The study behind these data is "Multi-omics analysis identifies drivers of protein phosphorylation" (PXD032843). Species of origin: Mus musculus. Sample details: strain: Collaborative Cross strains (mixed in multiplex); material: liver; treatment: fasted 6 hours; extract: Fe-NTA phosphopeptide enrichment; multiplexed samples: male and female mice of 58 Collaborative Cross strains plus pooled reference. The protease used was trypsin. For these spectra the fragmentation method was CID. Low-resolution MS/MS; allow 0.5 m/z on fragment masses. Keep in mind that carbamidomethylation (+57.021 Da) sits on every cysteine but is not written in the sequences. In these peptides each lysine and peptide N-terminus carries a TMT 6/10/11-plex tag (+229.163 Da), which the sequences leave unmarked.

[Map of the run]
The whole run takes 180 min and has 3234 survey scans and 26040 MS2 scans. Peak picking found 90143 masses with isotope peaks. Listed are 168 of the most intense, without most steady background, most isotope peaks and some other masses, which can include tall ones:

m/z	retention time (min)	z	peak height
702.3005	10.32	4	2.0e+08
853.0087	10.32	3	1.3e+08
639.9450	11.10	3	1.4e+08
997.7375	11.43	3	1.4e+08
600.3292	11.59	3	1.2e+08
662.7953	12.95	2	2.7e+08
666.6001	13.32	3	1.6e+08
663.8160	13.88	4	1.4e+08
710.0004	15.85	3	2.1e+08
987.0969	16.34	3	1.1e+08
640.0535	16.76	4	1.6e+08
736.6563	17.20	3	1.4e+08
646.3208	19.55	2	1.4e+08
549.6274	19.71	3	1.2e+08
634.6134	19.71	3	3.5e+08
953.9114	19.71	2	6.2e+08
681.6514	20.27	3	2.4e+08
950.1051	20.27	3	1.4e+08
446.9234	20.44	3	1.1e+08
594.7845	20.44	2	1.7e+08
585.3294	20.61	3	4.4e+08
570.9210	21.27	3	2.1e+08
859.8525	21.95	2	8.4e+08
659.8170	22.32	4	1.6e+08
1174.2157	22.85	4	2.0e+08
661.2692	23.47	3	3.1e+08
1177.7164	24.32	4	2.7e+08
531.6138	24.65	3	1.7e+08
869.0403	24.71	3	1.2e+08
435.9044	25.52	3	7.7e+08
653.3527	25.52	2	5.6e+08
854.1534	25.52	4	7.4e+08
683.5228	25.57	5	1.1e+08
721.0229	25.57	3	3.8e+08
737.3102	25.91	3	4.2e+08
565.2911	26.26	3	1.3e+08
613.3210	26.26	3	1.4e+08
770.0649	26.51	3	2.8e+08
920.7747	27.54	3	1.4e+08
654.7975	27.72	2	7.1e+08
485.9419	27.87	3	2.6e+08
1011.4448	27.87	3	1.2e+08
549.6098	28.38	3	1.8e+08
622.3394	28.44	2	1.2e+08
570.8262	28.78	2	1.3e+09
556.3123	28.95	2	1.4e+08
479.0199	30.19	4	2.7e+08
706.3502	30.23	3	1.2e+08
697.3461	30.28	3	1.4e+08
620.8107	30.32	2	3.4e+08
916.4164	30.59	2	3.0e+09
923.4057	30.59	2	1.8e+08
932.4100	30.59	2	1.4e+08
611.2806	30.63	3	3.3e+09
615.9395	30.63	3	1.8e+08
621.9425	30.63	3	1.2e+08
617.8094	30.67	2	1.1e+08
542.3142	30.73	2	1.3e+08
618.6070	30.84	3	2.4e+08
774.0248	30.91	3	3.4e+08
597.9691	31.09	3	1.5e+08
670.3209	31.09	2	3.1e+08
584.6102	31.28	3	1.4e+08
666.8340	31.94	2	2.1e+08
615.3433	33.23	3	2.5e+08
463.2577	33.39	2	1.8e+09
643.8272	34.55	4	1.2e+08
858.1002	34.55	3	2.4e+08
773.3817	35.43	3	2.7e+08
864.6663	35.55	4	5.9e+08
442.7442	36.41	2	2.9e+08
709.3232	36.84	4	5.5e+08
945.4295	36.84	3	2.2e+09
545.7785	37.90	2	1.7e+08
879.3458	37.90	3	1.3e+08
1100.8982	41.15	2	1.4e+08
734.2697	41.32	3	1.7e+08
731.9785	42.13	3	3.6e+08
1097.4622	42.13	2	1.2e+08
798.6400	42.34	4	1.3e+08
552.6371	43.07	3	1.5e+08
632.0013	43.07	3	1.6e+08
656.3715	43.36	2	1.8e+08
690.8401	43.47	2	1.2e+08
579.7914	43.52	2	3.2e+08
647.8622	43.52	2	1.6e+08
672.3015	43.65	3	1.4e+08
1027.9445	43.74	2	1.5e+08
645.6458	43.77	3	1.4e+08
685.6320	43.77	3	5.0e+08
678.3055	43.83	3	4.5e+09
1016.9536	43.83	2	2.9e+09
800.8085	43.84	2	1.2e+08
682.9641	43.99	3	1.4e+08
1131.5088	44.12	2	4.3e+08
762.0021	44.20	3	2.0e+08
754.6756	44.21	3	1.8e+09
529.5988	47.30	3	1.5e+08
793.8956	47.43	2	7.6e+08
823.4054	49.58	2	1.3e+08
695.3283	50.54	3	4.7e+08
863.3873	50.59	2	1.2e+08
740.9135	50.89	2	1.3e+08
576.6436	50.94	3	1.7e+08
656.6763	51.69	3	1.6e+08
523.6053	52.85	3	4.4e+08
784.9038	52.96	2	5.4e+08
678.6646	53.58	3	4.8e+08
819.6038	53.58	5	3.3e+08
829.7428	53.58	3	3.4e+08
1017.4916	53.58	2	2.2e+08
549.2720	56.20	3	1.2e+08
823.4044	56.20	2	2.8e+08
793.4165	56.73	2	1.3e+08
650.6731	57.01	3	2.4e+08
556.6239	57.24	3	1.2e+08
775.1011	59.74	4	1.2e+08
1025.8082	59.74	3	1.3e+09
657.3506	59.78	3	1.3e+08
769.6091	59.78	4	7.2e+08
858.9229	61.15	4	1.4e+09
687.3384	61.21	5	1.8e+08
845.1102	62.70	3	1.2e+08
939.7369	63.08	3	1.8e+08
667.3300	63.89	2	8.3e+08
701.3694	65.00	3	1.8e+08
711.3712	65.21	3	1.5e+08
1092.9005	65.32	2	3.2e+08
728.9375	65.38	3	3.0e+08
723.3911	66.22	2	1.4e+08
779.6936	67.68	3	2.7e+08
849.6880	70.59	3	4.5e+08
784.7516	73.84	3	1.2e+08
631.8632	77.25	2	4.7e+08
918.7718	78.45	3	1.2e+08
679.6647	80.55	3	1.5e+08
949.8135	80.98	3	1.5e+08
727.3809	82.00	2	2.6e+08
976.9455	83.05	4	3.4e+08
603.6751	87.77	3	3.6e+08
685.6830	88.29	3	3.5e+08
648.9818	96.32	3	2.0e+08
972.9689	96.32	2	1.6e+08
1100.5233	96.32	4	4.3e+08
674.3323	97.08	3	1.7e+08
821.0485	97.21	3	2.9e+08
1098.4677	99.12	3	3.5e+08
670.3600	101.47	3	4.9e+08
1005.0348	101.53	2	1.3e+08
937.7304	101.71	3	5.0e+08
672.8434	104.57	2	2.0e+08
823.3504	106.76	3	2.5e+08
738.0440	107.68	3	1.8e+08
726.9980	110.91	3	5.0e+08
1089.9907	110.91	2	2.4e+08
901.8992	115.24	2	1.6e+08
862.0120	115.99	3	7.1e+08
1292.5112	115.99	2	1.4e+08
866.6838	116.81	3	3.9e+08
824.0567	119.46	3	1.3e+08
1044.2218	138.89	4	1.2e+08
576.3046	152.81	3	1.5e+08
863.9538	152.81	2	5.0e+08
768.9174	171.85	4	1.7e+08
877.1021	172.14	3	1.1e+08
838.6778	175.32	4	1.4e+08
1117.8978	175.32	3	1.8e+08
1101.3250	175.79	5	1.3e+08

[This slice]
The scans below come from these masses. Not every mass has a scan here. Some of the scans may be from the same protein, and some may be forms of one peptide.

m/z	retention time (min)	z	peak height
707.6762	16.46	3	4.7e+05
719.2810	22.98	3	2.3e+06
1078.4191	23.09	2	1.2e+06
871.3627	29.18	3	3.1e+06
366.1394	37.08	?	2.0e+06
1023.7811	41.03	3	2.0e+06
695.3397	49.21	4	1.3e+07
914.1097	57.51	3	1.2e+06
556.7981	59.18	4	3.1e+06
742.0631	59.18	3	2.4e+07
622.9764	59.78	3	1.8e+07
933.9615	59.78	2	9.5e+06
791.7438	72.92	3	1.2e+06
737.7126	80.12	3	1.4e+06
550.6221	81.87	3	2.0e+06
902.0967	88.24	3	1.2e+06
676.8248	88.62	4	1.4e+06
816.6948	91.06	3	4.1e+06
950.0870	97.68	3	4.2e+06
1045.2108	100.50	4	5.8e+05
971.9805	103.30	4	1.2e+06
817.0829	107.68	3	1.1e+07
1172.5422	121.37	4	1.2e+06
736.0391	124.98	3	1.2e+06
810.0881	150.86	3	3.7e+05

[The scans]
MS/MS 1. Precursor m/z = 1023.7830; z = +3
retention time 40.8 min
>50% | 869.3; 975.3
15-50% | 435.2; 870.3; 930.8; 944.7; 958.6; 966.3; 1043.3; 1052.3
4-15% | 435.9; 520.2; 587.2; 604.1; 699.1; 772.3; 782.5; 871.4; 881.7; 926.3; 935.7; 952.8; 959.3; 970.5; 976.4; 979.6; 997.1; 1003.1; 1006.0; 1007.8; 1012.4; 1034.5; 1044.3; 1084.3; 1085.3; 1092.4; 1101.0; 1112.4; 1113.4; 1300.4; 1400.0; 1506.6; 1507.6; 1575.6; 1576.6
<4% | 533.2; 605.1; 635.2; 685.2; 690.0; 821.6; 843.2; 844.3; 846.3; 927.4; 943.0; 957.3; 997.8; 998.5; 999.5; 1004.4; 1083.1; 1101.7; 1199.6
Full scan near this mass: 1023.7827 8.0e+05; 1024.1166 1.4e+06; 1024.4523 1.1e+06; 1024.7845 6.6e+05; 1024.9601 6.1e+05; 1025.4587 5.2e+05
Proposed peptides:
- DQPDGTSLS[Phospho]PAQS[Phospho]PSQSQPPAACTPR [likely, 80%]
- DQPDGTSLS[Phospho]PAQSPS[Phospho]QSQPPAACTPR [long shot, 10%]
- DQPDGTS[Phospho]LSPAQS[Phospho]PSQSQPPAACTPR [long shot, 5%]
Peak annotations (first sequence): [(435.2, "y8 2+"), (533.2, "y4"), (587.2, "y5-NH3"), (604.1, "y5"), (605.1, "y5 isotope"), (685.2, "b4"), (699.1, "y13 2+"), (772.3, "y7"), (782.5, "y14 2+"), (843.2, "b6"), (846.3, "y15 2+"), (869.3, "y8"), (870.3, "y8 isotope"), (930.8, "y17 2+"), (944.7, "b16-H3PO4 2+"), (1043.3, "b8"), (1044.3, "b8 isotope"), (1052.3, "b18-H3PO4 2+"), (1084.3, "y10"), (1085.3, "y10 isotope"), (1112.4, "b9-H3PO4"), (1113.4, "b9-H3PO4 isotope"), (1506.6, "b12"), (1575.6, "b13-H3PO4"), (1576.6, "b13-H3PO4 isotope")]

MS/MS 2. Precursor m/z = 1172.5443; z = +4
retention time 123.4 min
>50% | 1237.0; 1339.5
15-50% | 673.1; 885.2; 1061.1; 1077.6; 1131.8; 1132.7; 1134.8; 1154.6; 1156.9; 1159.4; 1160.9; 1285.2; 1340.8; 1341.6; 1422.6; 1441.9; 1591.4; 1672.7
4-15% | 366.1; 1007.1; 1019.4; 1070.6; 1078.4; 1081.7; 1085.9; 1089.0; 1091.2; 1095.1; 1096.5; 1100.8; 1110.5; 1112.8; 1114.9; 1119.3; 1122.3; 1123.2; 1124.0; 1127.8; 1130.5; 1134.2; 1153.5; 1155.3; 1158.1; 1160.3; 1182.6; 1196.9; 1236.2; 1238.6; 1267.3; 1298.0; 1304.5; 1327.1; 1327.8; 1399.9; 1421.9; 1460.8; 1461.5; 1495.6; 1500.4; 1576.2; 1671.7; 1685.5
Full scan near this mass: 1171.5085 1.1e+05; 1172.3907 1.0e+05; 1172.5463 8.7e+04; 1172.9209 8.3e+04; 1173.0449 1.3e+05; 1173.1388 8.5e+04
Proposed peptides: none found

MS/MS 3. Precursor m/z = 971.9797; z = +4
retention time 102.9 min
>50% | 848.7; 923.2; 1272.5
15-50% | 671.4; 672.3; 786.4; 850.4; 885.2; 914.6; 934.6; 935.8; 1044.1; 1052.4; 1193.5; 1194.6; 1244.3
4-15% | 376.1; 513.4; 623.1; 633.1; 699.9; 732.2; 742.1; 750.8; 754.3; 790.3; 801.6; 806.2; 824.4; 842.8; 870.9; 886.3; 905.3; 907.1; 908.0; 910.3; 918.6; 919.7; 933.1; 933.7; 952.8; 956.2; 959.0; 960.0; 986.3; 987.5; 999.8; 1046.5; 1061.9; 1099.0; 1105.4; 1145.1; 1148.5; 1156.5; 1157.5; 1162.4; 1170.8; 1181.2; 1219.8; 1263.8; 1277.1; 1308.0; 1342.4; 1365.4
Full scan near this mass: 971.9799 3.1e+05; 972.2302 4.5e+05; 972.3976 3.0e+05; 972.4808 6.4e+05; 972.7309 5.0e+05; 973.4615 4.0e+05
Proposed peptides:
- AVDGVTLTGINQTGDQSGQNKPGS[Phospho]VSS[Phospho]YEK [toss-up, 45%]
- AVDGVTLTGINQTGDQSGQNKPGS[Phospho]VS[Phospho]SYEK [long shot, 20%]
- AVDGVTLTGINQTGDQSGQNKPGSVS[Phospho]S[Phospho]YEK [long shot, 10%]
Peak annotations (first sequence): [(376.1, "y1"), (671.4, "b5"), (672.3, "b5 isotope"), (754.3, "b6-H2O"), (824.4, "y5-H3PO4"), (850.4, "y10 2+"), (905.3, "y5-NH3"), (923.2, "y6-H3PO4"), (986.3, "b8"), (987.5, "b8 isotope"), (1156.5, "b10"), (1157.5, "b10 isotope"), (1193.5, "y17 2+"), (1272.5, "b21 2+"), (1308.0, "y19 2+"), (1342.4, "y9")]

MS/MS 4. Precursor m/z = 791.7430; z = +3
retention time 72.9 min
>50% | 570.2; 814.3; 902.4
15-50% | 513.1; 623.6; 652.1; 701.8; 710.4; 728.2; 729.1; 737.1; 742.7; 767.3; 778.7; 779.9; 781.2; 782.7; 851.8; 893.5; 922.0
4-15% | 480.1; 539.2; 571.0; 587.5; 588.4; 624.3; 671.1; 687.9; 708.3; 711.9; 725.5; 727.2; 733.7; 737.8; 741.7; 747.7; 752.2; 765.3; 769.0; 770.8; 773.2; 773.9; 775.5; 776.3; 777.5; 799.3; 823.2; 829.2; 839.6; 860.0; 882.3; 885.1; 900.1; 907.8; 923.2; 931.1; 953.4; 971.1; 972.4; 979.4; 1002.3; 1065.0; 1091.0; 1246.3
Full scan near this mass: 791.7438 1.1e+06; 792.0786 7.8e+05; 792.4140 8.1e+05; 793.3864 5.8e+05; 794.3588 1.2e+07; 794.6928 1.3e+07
Proposed peptides:
- AS[Phospho]PAGTAGGPVAGVATAGTGPVAAR [very likely, 90%]
- ASPAGT[Phospho]AGGPVAGVATAGTGPVAAR [long shot, 10%]
Peak annotations (first sequence): [(513.1, "y5"), (570.2, "y6"), (571.0, "y6 isotope"), (623.6, "b12 2+"), (652.1, "b13 2+"), (671.1, "y7"), (701.8, "b14 2+"), (728.2, "y8"), (729.1, "y8 isotope"), (737.1, "b15 2+"), (767.3, "b7-H3PO4"), (778.7, "b16-H2O 2+"), (781.2, "y9-H2O or y19-H2O 2+"), (799.3, "y9"), (814.3, "b17-H2O 2+"), (823.2, "b17 2+"), (851.8, "b18 2+"), (882.3, "y10-H2O or b20-H3PO4 2+"), (893.5, "b19-H2O 2+"), (900.1, "y10"), (902.4, "b19 2+"), (922.0, "b20-H2O 2+ or b8"), (931.1, "b20 2+"), (953.4, "y23 2+ or y11-H2O"), (979.4, "b21 2+ or b9"), (1091.0, "b24-H2O 2+"), (1246.3, "b12")]

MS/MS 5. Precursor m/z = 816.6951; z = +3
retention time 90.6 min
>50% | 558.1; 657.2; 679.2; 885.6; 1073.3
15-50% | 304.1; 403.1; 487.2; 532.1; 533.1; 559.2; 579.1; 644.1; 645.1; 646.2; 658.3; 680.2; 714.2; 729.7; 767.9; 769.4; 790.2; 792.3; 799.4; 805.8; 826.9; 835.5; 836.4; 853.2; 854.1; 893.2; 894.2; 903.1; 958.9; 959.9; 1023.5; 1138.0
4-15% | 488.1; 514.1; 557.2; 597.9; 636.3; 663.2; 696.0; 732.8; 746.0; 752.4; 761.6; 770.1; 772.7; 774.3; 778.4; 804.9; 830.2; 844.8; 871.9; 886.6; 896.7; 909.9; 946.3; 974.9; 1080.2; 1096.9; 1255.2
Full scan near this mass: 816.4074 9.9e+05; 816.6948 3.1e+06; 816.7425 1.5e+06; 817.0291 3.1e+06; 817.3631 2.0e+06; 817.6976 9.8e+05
Proposed peptides:
- GTVAVGDS[Phospho]EEDGEDVFEVER [near certain, 99%]
Peak annotations: [(304.1, "y2"), (403.1, "y3"), (487.2, "b3"), (488.1, "b3 isotope"), (514.1, "y4-H2O or b9-H3PO4 2+"), (532.1, "y4"), (558.1, "b4"), (559.2, "b4 isotope"), (579.1, "b10-H3PO4 2+"), (597.9, "y10 2+"), (636.3, "b11-H3PO4 2+"), (657.2, "b5"), (658.3, "b5 isotope"), (679.2, "y5"), (680.2, "y5 isotope"), (714.2, "b12 2+ or b6"), (729.7, "b13-H3PO4 2+"), (769.4, "b13-H2O 2+"), (778.4, "y6 or b13 2+"), (826.9, "b14-H2O 2+"), (885.6, "b15 2+"), (893.2, "y7"), (896.7, "y15 2+ or y16-H3PO4 2+"), (909.9, "b16-H3PO4 2+"), (946.3, "y16 2+"), (958.9, "b16 2+"), (1023.5, "b17 2+"), (1073.3, "b18 2+")]

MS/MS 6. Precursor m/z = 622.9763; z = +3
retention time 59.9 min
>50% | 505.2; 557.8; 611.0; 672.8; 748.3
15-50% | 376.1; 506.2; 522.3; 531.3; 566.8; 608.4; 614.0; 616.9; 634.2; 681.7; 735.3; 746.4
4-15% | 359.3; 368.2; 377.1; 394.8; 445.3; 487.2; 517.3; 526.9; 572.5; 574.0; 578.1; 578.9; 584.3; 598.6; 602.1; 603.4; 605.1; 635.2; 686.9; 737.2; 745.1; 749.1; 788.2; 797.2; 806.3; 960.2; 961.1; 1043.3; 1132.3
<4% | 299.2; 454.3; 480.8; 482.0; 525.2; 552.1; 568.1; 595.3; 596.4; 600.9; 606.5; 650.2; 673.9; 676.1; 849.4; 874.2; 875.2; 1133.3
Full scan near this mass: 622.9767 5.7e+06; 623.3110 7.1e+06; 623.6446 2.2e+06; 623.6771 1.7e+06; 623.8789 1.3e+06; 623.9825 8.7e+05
Proposed peptides:
- GSIT[Phospho]EYTATEEK [toss-up, 55%]
- GSITEY[Phospho]TATEEK [long shot, 25%]
- GS[Phospho]ITEYTATEEK [long shot, 15%]
Peak annotations (first sequence): [(368.2, "y4 2+"), (376.1, "y1"), (377.1, "y1 isotope"), (445.3, "y6-H2O 2+"), (454.3, "y6 2+"), (480.8, "b6 2+"), (505.2, "y2"), (506.2, "y2 isotope"), (522.3, "b7-H2O 2+"), (531.3, "b7 2+"), (557.8, "b8-H2O 2+"), (566.8, "b8 2+"), (608.4, "b9-H2O 2+"), (634.2, "y3"), (635.2, "y3 isotope"), (650.2, "b4-H2O"), (672.8, "b10-H2O 2+"), (681.7, "b10 2+ or y9-H2O 2+"), (735.3, "y4"), (737.2, "b11-H2O 2+"), (746.4, "b11 2+"), (797.2, "b5"), (806.3, "y5"), (1043.3, "b7-H2O"), (1132.3, "b8"), (1133.3, "b8 isotope")]

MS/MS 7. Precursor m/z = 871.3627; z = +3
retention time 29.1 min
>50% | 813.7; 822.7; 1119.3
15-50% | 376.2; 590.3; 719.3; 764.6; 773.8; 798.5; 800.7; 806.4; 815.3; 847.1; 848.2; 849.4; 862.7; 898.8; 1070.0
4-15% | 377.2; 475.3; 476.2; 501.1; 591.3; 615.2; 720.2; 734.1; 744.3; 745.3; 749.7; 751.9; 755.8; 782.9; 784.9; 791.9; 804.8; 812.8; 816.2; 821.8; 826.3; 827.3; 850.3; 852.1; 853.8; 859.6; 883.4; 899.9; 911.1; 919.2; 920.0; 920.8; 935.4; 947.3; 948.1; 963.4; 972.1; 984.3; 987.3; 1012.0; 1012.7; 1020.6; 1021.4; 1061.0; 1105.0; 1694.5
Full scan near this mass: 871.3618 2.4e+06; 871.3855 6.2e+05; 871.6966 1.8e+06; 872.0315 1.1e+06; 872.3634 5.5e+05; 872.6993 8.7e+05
Proposed peptides:
- EAANEAGDS[Phospho]S[Phospho]QDEAEEDVK [near certain, 99%]
Peak annotations: [(376.2, "y1"), (377.2, "y1 isotope"), (475.3, "y2"), (476.2, "y2 isotope"), (501.1, "b3"), (590.3, "y3"), (591.3, "y3 isotope"), (615.2, "b4"), (719.3, "y4"), (720.2, "y4 isotope"), (744.3, "b5"), (745.3, "b5 isotope"), (773.8, "b12-H2O 2+"), (782.9, "b12 2+"), (798.5, "b13-H3PO4 2+"), (804.8, "y11-NH3 2+ or y11-H2O 2+"), (813.7, "y11 2+"), (815.3, "b6"), (816.2, "b6 isotope"), (821.8, "y12-H3PO4 2+"), (847.1, "b13 2+"), (848.2, "y5"), (898.8, "b15-H3PO4 2+"), (947.3, "b15 2+"), (987.3, "b8"), (1012.0, "b16 2+"), (1020.6, "b17-H3PO4 2+"), (1119.3, "b18 2+")]

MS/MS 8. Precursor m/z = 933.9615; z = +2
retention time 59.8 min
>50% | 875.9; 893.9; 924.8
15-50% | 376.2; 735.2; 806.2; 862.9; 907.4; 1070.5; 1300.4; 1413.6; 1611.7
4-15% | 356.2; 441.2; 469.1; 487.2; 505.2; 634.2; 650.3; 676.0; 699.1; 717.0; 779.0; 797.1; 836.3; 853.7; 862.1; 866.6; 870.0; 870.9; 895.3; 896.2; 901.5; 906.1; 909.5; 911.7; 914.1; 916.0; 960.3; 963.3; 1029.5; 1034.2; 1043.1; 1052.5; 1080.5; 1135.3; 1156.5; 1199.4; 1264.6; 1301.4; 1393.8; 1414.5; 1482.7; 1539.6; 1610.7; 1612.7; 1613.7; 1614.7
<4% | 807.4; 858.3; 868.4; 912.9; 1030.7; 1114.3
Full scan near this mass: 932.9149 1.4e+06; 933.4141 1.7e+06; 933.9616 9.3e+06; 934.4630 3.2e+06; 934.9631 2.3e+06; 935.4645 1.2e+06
Proposed peptides:
- GS[Phospho]ITEYTATEEK [near certain, 99%]
Peak annotations: [(356.2, "b2-H3PO4"), (376.2, "y1"), (469.1, "b3-H3PO4"), (487.2, "y2-H2O"), (505.2, "y2"), (634.2, "y3"), (650.3, "b4-H2O"), (699.1, "b5-H3PO4"), (735.2, "y4"), (797.1, "b5"), (806.2, "y5"), (807.4, "y5 isotope"), (907.4, "y6"), (924.8, "precursor-H2O 2+"), (960.3, "b6"), (963.3, "b7-H3PO4"), (1052.5, "y7-H2O"), (1070.5, "y7"), (1114.3, "b8-H2O"), (1135.3, "b9-H3PO4"), (1199.4, "y8"), (1264.6, "b10-H3PO4"), (1300.4, "y9"), (1301.4, "y9 isotope"), (1413.6, "y10"), (1414.5, "y10 isotope"), (1482.7, "y11-H3PO4")]

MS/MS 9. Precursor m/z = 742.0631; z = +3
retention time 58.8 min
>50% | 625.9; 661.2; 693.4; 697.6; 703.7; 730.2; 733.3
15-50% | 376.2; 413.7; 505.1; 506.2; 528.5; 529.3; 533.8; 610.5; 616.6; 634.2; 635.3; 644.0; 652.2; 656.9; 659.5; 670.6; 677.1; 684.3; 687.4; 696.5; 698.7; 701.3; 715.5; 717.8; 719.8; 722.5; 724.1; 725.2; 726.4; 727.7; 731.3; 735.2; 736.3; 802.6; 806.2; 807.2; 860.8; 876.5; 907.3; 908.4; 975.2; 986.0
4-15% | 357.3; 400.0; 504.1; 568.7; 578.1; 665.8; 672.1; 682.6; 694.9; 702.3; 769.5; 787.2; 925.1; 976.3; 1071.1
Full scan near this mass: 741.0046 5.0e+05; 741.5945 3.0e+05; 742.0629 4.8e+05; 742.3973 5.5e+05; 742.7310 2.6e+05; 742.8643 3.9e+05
Against scan 8, this peptide measures about 357.26 Da heavier. Recurring here: scan 8's y1, y2, y3, y4, y5 and y6.
Proposed peptides:
- KGS[Phospho]ITEYTATEEK [very likely, 90%]
- KGSIT[Phospho]EYTATEEK [long shot, 5%]
Peak annotations (first sequence): [(357.3, "b3-H3PO4 2+"), (376.2, "y1"), (413.7, "b4-H3PO4 2+"), (505.1, "y2"), (634.2, "y3"), (659.5, "b7 2+"), (661.2, "b8-H3PO4 2+"), (696.5, "b9-H3PO4 2+"), (735.2, "y4"), (736.3, "y4 isotope"), (806.2, "y5"), (907.3, "y6"), (925.1, "b12 2+")]

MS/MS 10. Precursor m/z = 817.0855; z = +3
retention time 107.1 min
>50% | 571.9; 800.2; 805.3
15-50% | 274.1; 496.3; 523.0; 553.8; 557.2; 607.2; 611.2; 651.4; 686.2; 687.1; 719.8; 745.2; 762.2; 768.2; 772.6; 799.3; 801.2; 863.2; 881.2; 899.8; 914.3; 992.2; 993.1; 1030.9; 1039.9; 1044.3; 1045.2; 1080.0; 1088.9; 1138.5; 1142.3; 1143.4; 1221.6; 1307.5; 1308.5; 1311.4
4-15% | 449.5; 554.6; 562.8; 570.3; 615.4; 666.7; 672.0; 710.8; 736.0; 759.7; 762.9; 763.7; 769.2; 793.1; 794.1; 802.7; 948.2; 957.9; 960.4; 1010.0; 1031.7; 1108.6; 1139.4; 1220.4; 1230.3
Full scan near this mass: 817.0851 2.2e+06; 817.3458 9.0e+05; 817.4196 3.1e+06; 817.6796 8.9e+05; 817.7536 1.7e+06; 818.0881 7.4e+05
Proposed peptides:
- AEEQLPPLLSPPSPST[Phospho]PHSR [likely, 65%]
- AEEQLPPLLSPPSPS[Phospho]TPHSR [long shot, 15%]
- AEEQLPPLLSPPS[Phospho]PSTPHSR [long shot, 15%]
Peak annotations (first sequence): [(496.3, "y4"), (523.0, "y10-H3PO4 2+"), (571.9, "y10 2+"), (615.4, "y11 2+"), (672.0, "y12 2+"), (948.2, "y8"), (1138.5, "b19 2+")]

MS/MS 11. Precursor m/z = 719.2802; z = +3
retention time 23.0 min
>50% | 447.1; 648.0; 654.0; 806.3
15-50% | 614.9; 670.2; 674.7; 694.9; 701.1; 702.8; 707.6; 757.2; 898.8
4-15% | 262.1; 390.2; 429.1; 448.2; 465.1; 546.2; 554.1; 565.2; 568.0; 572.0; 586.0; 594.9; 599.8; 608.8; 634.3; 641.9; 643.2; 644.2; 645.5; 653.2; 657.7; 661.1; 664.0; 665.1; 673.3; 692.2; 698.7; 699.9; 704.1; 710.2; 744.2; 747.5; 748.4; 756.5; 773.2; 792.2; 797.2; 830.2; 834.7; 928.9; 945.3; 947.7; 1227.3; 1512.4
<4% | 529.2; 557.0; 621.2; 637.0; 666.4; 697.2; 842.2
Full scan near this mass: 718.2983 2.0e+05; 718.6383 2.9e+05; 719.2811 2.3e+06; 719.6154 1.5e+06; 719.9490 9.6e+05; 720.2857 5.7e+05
Proposed peptides:
- LADDEGDS[Phospho]DSES[Phospho]VGQSR [very likely, 95%]
Peak annotations: [(262.1, "y2"), (390.2, "y3"), (429.1, "y4-H2O"), (447.1, "y4"), (448.2, "y4 isotope"), (465.1, "y8 2+"), (546.2, "y5"), (565.2, "b9-H3PO4 2+"), (608.8, "b10-H3PO4 2+"), (643.2, "y12-H3PO4 2+"), (644.2, "b4"), (657.7, "b10 2+"), (664.0, "y11 2+"), (673.3, "b11-H3PO4 2+"), (692.2, "y12 2+"), (707.6, "y13-H3PO4 2+"), (744.2, "y7-H3PO4"), (756.5, "y13 2+ or b12-H3PO4 2+"), (773.2, "b5"), (797.2, "b12-H2O 2+ or b12-NH3 2+"), (806.3, "b13-H3PO4 2+ or b12 2+"), (830.2, "b6"), (834.7, "b14-H3PO4 2+"), (842.2, "y7"), (898.8, "b15-H3PO4 2+ or y16-NH3 2+"), (945.3, "b7"), (1227.3, "b9")]

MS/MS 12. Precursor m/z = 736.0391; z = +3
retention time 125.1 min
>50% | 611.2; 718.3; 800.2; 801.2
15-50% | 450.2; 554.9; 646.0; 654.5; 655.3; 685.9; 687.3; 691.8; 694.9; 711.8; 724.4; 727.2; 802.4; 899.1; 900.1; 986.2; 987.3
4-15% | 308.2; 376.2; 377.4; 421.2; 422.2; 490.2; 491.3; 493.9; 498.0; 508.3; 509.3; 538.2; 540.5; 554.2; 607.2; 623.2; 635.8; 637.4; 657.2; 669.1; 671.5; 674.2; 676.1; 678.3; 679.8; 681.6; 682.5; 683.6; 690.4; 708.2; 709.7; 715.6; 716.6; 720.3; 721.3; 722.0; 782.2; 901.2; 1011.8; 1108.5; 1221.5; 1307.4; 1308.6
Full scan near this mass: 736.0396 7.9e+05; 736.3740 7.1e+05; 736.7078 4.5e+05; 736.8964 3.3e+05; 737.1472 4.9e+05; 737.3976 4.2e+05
Proposed peptides:
- AEEQLPPLLSPPS[Phospho]PSTPH [likely, 70%]
- AEEQLPPLLSPPSPST[Phospho]PH [long shot, 10%]
- AEEQLPPLLSPPSPS[Phospho]TPH [long shot, 10%]
Peak annotations (first sequence): [(450.2, "y8 2+"), (493.9, "y9 2+"), (538.2, "y5"), (607.2, "y6-H3PO4 or y11 2+"), (611.2, "b9 2+"), (654.5, "b10 2+"), (669.1, "b4-H2O"), (687.3, "b4"), (694.9, "y13-H2O 2+"), (782.2, "b5-H2O"), (800.2, "b5"), (801.2, "b5 isotope"), (899.1, "y8"), (900.1, "y8 isotope"), (986.2, "y9"), (1307.4, "b10"), (1308.6, "y13-H3PO4")]

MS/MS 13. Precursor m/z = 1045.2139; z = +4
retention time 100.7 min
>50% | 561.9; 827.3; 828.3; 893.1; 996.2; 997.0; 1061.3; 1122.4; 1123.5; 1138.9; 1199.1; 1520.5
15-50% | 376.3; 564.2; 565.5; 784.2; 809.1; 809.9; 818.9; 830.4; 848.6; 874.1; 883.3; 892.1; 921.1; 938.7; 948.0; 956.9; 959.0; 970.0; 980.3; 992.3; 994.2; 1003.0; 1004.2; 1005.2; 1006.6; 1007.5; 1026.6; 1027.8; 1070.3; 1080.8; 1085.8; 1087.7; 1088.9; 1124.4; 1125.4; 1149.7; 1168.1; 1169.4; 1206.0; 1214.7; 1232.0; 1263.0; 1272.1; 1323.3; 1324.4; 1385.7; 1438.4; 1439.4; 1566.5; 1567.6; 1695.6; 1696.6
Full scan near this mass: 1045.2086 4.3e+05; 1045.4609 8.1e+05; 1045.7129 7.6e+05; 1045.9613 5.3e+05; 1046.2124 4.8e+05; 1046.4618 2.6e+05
Proposed peptides:
- EEPLS[Phospho]EEEADGAELEAEEEEPM[Oxidation]DTAPSTCLSTK [very likely, 90%]
Peak annotations: [(376.3, "y1"), (561.9, "y8 2+"), (564.2, "y3"), (827.3, "y13 2+"), (892.1, "y14 2+"), (938.7, "y6"), (994.2, "b6"), (1007.5, "y7-H2O"), (1085.8, "y17 2+"), (1122.4, "y8"), (1149.7, "b19-H3PO4 2+"), (1263.0, "b20 2+"), (1323.3, "b9"), (1438.4, "b10"), (1439.4, "b10 isotope"), (1566.5, "b12"), (1567.6, "b12 isotope"), (1695.6, "b13"), (1696.6, "b13 isotope")]

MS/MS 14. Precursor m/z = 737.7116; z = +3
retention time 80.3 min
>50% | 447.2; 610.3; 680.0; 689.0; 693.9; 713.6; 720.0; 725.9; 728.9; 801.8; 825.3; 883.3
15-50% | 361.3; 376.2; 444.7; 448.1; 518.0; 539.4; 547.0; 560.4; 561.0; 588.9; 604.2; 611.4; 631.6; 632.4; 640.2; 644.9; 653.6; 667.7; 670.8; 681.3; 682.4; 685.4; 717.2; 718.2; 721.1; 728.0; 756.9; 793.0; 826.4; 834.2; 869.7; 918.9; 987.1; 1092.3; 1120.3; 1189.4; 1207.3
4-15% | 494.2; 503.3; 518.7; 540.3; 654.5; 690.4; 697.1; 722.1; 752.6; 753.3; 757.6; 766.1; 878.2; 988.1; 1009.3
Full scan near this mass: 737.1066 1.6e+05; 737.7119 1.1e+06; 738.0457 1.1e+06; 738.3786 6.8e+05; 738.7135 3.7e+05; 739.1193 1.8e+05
Proposed peptides:
- GDHS[Phospho]ISVNGPLSGAYAK [likely, 70%]
- GDHSIS[Phospho]VNGPLSGAYAK [long shot, 30%]
Peak annotations (first sequence): [(361.3, "b5-H3PO4 2+"), (376.2, "y1"), (447.2, "y2"), (448.1, "y2 isotope"), (503.3, "b7 2+"), (518.7, "y8 2+"), (547.0, "y9 2+"), (560.4, "b8 2+"), (588.9, "b9 2+"), (604.2, "y10 2+ or y15 3+"), (610.3, "y3"), (611.4, "y3 isotope"), (644.9, "b11-H3PO4 2+ or y11-NH3 2+"), (653.6, "y11 2+"), (681.3, "y4"), (693.9, "b11 2+"), (697.1, "y12 2+"), (753.3, "y13 2+"), (756.9, "b13-H2O 2+"), (766.1, "b13 2+"), (801.8, "b14 2+"), (825.3, "y6"), (826.4, "y6 isotope"), (883.3, "b15 2+"), (918.9, "b16 2+")]

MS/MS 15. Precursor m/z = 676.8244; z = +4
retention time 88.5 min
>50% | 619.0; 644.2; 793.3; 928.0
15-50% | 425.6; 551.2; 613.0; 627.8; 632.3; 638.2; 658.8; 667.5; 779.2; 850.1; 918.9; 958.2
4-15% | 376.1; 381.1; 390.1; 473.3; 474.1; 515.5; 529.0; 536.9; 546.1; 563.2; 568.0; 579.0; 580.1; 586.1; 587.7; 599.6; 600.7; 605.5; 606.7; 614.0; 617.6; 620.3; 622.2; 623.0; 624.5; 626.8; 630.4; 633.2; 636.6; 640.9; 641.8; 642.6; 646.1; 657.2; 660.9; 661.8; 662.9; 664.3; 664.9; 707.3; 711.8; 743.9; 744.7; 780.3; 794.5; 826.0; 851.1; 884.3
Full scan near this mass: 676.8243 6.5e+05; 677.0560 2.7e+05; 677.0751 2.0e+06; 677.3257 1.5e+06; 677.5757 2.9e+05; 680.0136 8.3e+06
Proposed peptides:
- DFASEAPTAPLSDACPLS[Phospho]PHRR [likely, 80%]
- DFASEAPTAPLS[Phospho]DACPLSPHRR [long shot, 10%]
Peak annotations (first sequence): [(425.6, "b6 2+"), (563.2, "b3"), (619.0, "y16 3+"), (632.3, "b4-H2O"), (633.2, "b4-H2O isotope"), (642.6, "y17 3+"), (779.2, "b5"), (780.3, "b5 isotope"), (793.3, "y13 2+"), (850.1, "b6"), (851.1, "b6 isotope"), (918.9, "y16-H2O 2+"), (928.0, "y16 2+")]

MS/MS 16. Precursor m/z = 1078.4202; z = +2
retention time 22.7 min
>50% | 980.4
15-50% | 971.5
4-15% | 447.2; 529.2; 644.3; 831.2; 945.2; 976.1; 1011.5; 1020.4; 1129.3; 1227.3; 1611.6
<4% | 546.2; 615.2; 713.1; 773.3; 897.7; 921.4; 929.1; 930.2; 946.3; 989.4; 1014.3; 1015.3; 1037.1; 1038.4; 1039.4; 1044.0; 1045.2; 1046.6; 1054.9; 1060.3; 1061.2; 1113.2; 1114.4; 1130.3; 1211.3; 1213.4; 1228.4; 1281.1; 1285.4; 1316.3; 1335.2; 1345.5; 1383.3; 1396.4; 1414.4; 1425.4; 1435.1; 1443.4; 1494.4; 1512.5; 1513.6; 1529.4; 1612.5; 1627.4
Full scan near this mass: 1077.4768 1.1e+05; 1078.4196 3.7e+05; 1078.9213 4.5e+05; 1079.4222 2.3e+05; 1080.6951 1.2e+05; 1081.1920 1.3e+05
The same neutral mass as scan 11, in a different charge state and at about the same time. Shared peaks include scan 11's b4, b5, b7, b9, y4 and y5.
Proposed peptides:
- LADDEGDS[Phospho]DSES[Phospho]VGQSR [very likely, 95%]
Peak annotations: [(447.2, "y4"), (546.2, "y5"), (615.2, "y6-H3PO4"), (644.3, "b4"), (773.3, "b5"), (831.2, "y8-H3PO4"), (945.2, "b7"), (1014.3, "b8-H3PO4"), (1113.2, "y10-H3PO4"), (1114.4, "y10-H3PO4 isotope"), (1129.3, "b9-H3PO4"), (1130.3, "b9-H3PO4 isotope"), (1227.3, "b9"), (1228.4, "y11-H3PO4"), (1285.4, "y12-H3PO4"), (1345.5, "b11-H3PO4"), (1414.4, "y13-H3PO4"), (1512.5, "b12-H3PO4"), (1513.6, "b12-H3PO4 isotope"), (1529.4, "y14-H3PO4"), (1611.6, "b13-H3PO4"), (1612.5, "b13-H3PO4 isotope")]

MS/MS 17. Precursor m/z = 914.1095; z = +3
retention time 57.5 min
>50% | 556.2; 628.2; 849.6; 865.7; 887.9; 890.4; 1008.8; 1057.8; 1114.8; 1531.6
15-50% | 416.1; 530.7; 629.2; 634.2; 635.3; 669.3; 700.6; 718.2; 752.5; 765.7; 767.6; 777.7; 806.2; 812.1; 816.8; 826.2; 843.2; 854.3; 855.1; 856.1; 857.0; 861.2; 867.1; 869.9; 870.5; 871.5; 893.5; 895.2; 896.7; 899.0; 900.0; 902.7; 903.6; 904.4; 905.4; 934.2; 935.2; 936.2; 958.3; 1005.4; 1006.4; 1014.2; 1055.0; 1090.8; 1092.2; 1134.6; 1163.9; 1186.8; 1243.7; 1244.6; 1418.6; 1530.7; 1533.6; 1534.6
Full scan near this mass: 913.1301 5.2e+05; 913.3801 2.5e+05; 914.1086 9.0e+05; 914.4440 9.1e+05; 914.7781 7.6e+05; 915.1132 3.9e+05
Proposed peptides:
- SVPDSIGRS[Phospho]PESEGVGAGDEEK [likely, 70%]
- SVPDS[Phospho]IGRSPESEGVGAGDEEK [long shot, 20%]
- SVPDSIGRSPES[Phospho]EGVGAGDEEK [long shot, 5%]
Peak annotations (first sequence): [(416.1, "b2"), (628.2, "b4"), (634.2, "y3"), (718.2, "y12 2+ or b11 2+"), (806.2, "y5"), (816.8, "b13-H2O 2+"), (826.2, "b13 2+"), (854.3, "b14 2+"), (855.1, "b15-H3PO4 2+"), (934.2, "y7"), (1114.8, "y19 2+")]

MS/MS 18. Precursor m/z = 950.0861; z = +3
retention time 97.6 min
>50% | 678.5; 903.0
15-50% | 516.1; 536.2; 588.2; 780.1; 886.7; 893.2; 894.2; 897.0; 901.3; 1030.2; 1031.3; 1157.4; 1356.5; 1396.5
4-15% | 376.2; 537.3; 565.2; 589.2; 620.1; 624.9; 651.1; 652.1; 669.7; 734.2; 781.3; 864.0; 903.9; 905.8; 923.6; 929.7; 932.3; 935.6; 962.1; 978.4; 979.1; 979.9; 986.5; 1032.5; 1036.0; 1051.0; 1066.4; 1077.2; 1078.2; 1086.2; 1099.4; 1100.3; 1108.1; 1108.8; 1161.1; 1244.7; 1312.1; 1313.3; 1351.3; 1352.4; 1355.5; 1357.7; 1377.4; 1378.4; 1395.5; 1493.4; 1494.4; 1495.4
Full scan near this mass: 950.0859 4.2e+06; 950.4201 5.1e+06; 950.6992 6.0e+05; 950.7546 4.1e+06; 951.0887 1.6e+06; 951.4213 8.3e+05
Proposed peptides:
- GYTS[Phospho]EDDTWEPEVHLEDCK [likely, 80%]
- GYT[Phospho]SEDDTWEPEVHLEDCK [long shot, 20%]
Peak annotations (first sequence): [(376.2, "y1"), (516.1, "y6 2+"), (536.2, "y2"), (537.3, "y2 isotope"), (565.2, "y7 2+"), (620.1, "b4-H3PO4"), (651.1, "y3"), (652.1, "y3 isotope"), (678.5, "y9 2+"), (780.1, "y4"), (781.3, "y4 isotope"), (886.7, "y12 2+"), (893.2, "y5"), (894.2, "y5 isotope"), (901.3, "b13-H2O 2+ or b13-NH3 2+"), (929.7, "b14-H3PO4 2+"), (962.1, "b6"), (978.4, "b14 2+"), (1030.2, "y6"), (1077.2, "b7"), (1099.4, "b16 2+"), (1108.1, "b17-H3PO4 2+"), (1157.4, "b17 2+"), (1355.5, "y9"), (1395.5, "b10-H3PO4"), (1493.4, "b10"), (1494.4, "b10 isotope")]

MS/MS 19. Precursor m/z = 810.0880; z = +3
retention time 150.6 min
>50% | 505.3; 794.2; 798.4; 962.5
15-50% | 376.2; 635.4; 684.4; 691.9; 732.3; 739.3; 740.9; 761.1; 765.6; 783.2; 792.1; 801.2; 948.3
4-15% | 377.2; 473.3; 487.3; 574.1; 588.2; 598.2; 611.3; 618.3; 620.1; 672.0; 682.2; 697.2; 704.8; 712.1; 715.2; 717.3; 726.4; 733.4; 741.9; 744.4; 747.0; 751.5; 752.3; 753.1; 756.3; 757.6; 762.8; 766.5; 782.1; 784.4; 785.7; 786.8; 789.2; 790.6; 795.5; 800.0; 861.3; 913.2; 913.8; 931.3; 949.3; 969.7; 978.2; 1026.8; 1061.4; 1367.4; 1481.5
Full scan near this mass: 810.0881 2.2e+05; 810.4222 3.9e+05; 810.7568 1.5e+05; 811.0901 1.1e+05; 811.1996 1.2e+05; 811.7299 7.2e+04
Proposed peptides:
- APTVSIS[Phospho]CLELSENLEK [likely, 80%]
- APTVS[Phospho]ISCLELSENLEK [long shot, 15%]
Peak annotations (first sequence): [(376.2, "y1"), (377.2, "y1 isotope"), (487.3, "y2-H2O"), (505.3, "y2"), (598.2, "b4"), (618.3, "y3"), (635.4, "b10-H3PO4 2+"), (684.4, "b10 2+"), (691.9, "b11-H3PO4 2+"), (715.2, "y4-NH3"), (732.3, "y4 or y10 2+"), (740.9, "b11 2+"), (798.4, "b6"), (800.0, "b13-H3PO4 2+"), (861.3, "y5"), (913.8, "b15-H3PO4 2+"), (931.3, "y6-NH3"), (948.3, "y6"), (949.3, "y6 isotope"), (962.5, "b15 2+"), (978.2, "b16-H3PO4 2+"), (1026.8, "b16 2+"), (1061.4, "y7"), (1367.4, "b10")]

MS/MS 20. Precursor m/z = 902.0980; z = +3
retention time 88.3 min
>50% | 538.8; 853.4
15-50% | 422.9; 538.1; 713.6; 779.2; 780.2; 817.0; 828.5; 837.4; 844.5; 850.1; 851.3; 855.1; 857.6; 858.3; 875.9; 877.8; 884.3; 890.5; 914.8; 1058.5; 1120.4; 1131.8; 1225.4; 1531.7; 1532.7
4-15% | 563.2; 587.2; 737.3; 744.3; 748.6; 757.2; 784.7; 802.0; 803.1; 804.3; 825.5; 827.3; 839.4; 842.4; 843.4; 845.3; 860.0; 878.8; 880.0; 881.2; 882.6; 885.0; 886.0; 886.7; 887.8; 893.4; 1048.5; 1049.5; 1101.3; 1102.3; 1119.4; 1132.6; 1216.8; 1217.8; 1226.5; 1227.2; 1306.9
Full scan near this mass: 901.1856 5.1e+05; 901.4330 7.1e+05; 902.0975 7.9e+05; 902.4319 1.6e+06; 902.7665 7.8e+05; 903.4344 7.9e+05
Proposed peptides:
- DFASEAPTAPLSDACPLS[Phospho]PHRR [near certain, 98%]
Peak annotations: [(538.1, "y9-H3PO4 2+"), (563.2, "b3"), (779.2, "b5"), (780.2, "b5 isotope"), (802.0, "b14 2+"), (827.3, "y6-H2O"), (850.1, "b6"), (914.8, "y17-H3PO4 2+"), (1048.5, "b8"), (1101.3, "b9-H2O"), (1119.4, "b9"), (1531.7, "b13")]

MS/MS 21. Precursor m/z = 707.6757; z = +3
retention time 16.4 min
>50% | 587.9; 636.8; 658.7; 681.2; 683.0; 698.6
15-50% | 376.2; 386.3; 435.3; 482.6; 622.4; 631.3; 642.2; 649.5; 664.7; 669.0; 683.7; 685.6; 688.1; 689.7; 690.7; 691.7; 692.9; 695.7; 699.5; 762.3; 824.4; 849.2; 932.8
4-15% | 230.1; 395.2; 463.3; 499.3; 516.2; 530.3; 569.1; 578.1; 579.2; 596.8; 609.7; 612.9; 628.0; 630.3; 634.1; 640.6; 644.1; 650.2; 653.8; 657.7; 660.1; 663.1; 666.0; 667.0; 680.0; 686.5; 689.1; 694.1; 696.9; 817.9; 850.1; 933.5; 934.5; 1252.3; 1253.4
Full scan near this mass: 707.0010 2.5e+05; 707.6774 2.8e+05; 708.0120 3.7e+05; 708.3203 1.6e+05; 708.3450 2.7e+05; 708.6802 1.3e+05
Proposed peptides:
- KS[Phospho]DGACDSPSSDK [near certain, 98%]
Peak annotations: [(376.2, "y1"), (386.3, "b3-H3PO4 2+"), (435.3, "b3 2+"), (482.6, "y7 2+"), (499.3, "b5 2+"), (530.3, "b6-H3PO4 2+"), (578.1, "y3"), (579.2, "b6 2+"), (587.9, "b7-H3PO4 2+"), (631.3, "b8-H3PO4 2+"), (636.8, "b7 2+"), (680.0, "b9-H3PO4 2+ or b8 2+"), (762.3, "y5"), (824.4, "b12-H3PO4 2+"), (849.2, "y6"), (850.1, "y6 isotope"), (1252.3, "y10"), (1253.4, "y10 isotope")]

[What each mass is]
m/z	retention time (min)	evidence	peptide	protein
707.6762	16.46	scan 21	KS[Phospho]DGACDSPSSDK	Baz1b
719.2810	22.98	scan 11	LADDEGDS[Phospho]DSES[Phospho]VGQSR	Baz1b
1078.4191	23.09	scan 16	LADDEGDS[Phospho]DSES[Phospho]VGQSR	Baz1b
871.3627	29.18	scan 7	EAANEAGDS[Phospho]S[Phospho]QDEAEEDVK	Polr3e
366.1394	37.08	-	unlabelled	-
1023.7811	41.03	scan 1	DQPDGTSLS[Phospho]PAQS[Phospho]PSQSQPPAACTPR (site uncertain)	Mprip
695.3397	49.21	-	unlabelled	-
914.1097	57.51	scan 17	SVPDSIGRS[Phospho]PESEGVGAGDEEK (site uncertain)	Mphosph8
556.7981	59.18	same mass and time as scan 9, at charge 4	KGS[Phospho]ITEYTATEEK (site uncertain)	Bnip2
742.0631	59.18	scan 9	KGS[Phospho]ITEYTATEEK (site uncertain)	Bnip2
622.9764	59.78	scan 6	GSIT[Phospho]EYTATEEK (site uncertain)	Bnip2
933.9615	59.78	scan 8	GS[Phospho]ITEYTATEEK	Bnip2
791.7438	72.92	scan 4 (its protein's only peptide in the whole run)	AS[Phospho]PAGTAGGPVAGVATAGTGPVAAR (site uncertain)	Taf10 (rests on one peptide)
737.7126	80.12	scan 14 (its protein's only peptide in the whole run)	GDHS[Phospho]ISVNGPLSGAYAK (site uncertain)	Itpr2 (rests on one peptide)
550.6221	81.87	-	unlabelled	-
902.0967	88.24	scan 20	DFASEAPTAPLSDACPLS[Phospho]PHRR	Mprip
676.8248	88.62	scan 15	DFASEAPTAPLSDACPLS[Phospho]PHRR (site uncertain)	Mprip
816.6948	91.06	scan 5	GTVAVGDS[Phospho]EEDGEDVFEVER	Mphosph8
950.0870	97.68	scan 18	GYTS[Phospho]EDDTWEPEVHLEDCK (site uncertain)	Mphosph8
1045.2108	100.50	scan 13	EEPLS[Phospho]EEEADGAELEAEEEEPM[Oxidation]DTAPSTCLSTK	Polr3e
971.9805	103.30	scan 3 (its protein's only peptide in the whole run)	AVDGVTLTGINQTGDQSGQNKPGS[Phospho]VSS[Phospho]YEK (only a guess)	Pacsin2, if the peptide is right (rests on one peptide)
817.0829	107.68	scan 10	AEEQLPPLLSPPSPST[Phospho]PHSR (site uncertain)	Mprip
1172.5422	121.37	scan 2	unlabelled	-
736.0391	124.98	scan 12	AEEQLPPLLSPPS[Phospho]PSTPH (site uncertain)	Mprip
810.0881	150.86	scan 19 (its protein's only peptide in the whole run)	APTVSIS[Phospho]CLELSENLEK (site uncertain)	Slc30a1 (rests on one peptide)

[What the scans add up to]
- Scans 1, 10, 12, 15 and 20: 4 peptides of Myosin phosphatase Rho-interacting protein (Mprip, P97434). These scans cover residues 213-238, 280-299 and 347-368 of its 1024 residues.
- Scans 5, 17 and 18: 3 peptides of M-phase phosphoprotein 8 (Mphosph8, Q3TYA6). These scans cover residues 17-38, 44-63 and 82-100 of its 858 residues.
- Scans 6, 8 and 9: 2 peptides of BCL2/adenovirus E1B 19 kDa protein-interacting protein 2 (Bnip2, O54940). These scans cover residues 112-124 of its 326 residues.
- Scans 7 and 13: 2 peptides of DNA-directed RNA polymerase III subunit RPC5 (Polr3e, Q9CZT4). These scans cover residues 153-171 and 499-531 of its 710 residues.
- Scans 11, 16 and 21: 2 peptides of Tyrosine-protein kinase BAZ1B (Baz1b, Q9Z277). These scans cover residues 151-163 and 1457-1473 of its 1479 residues.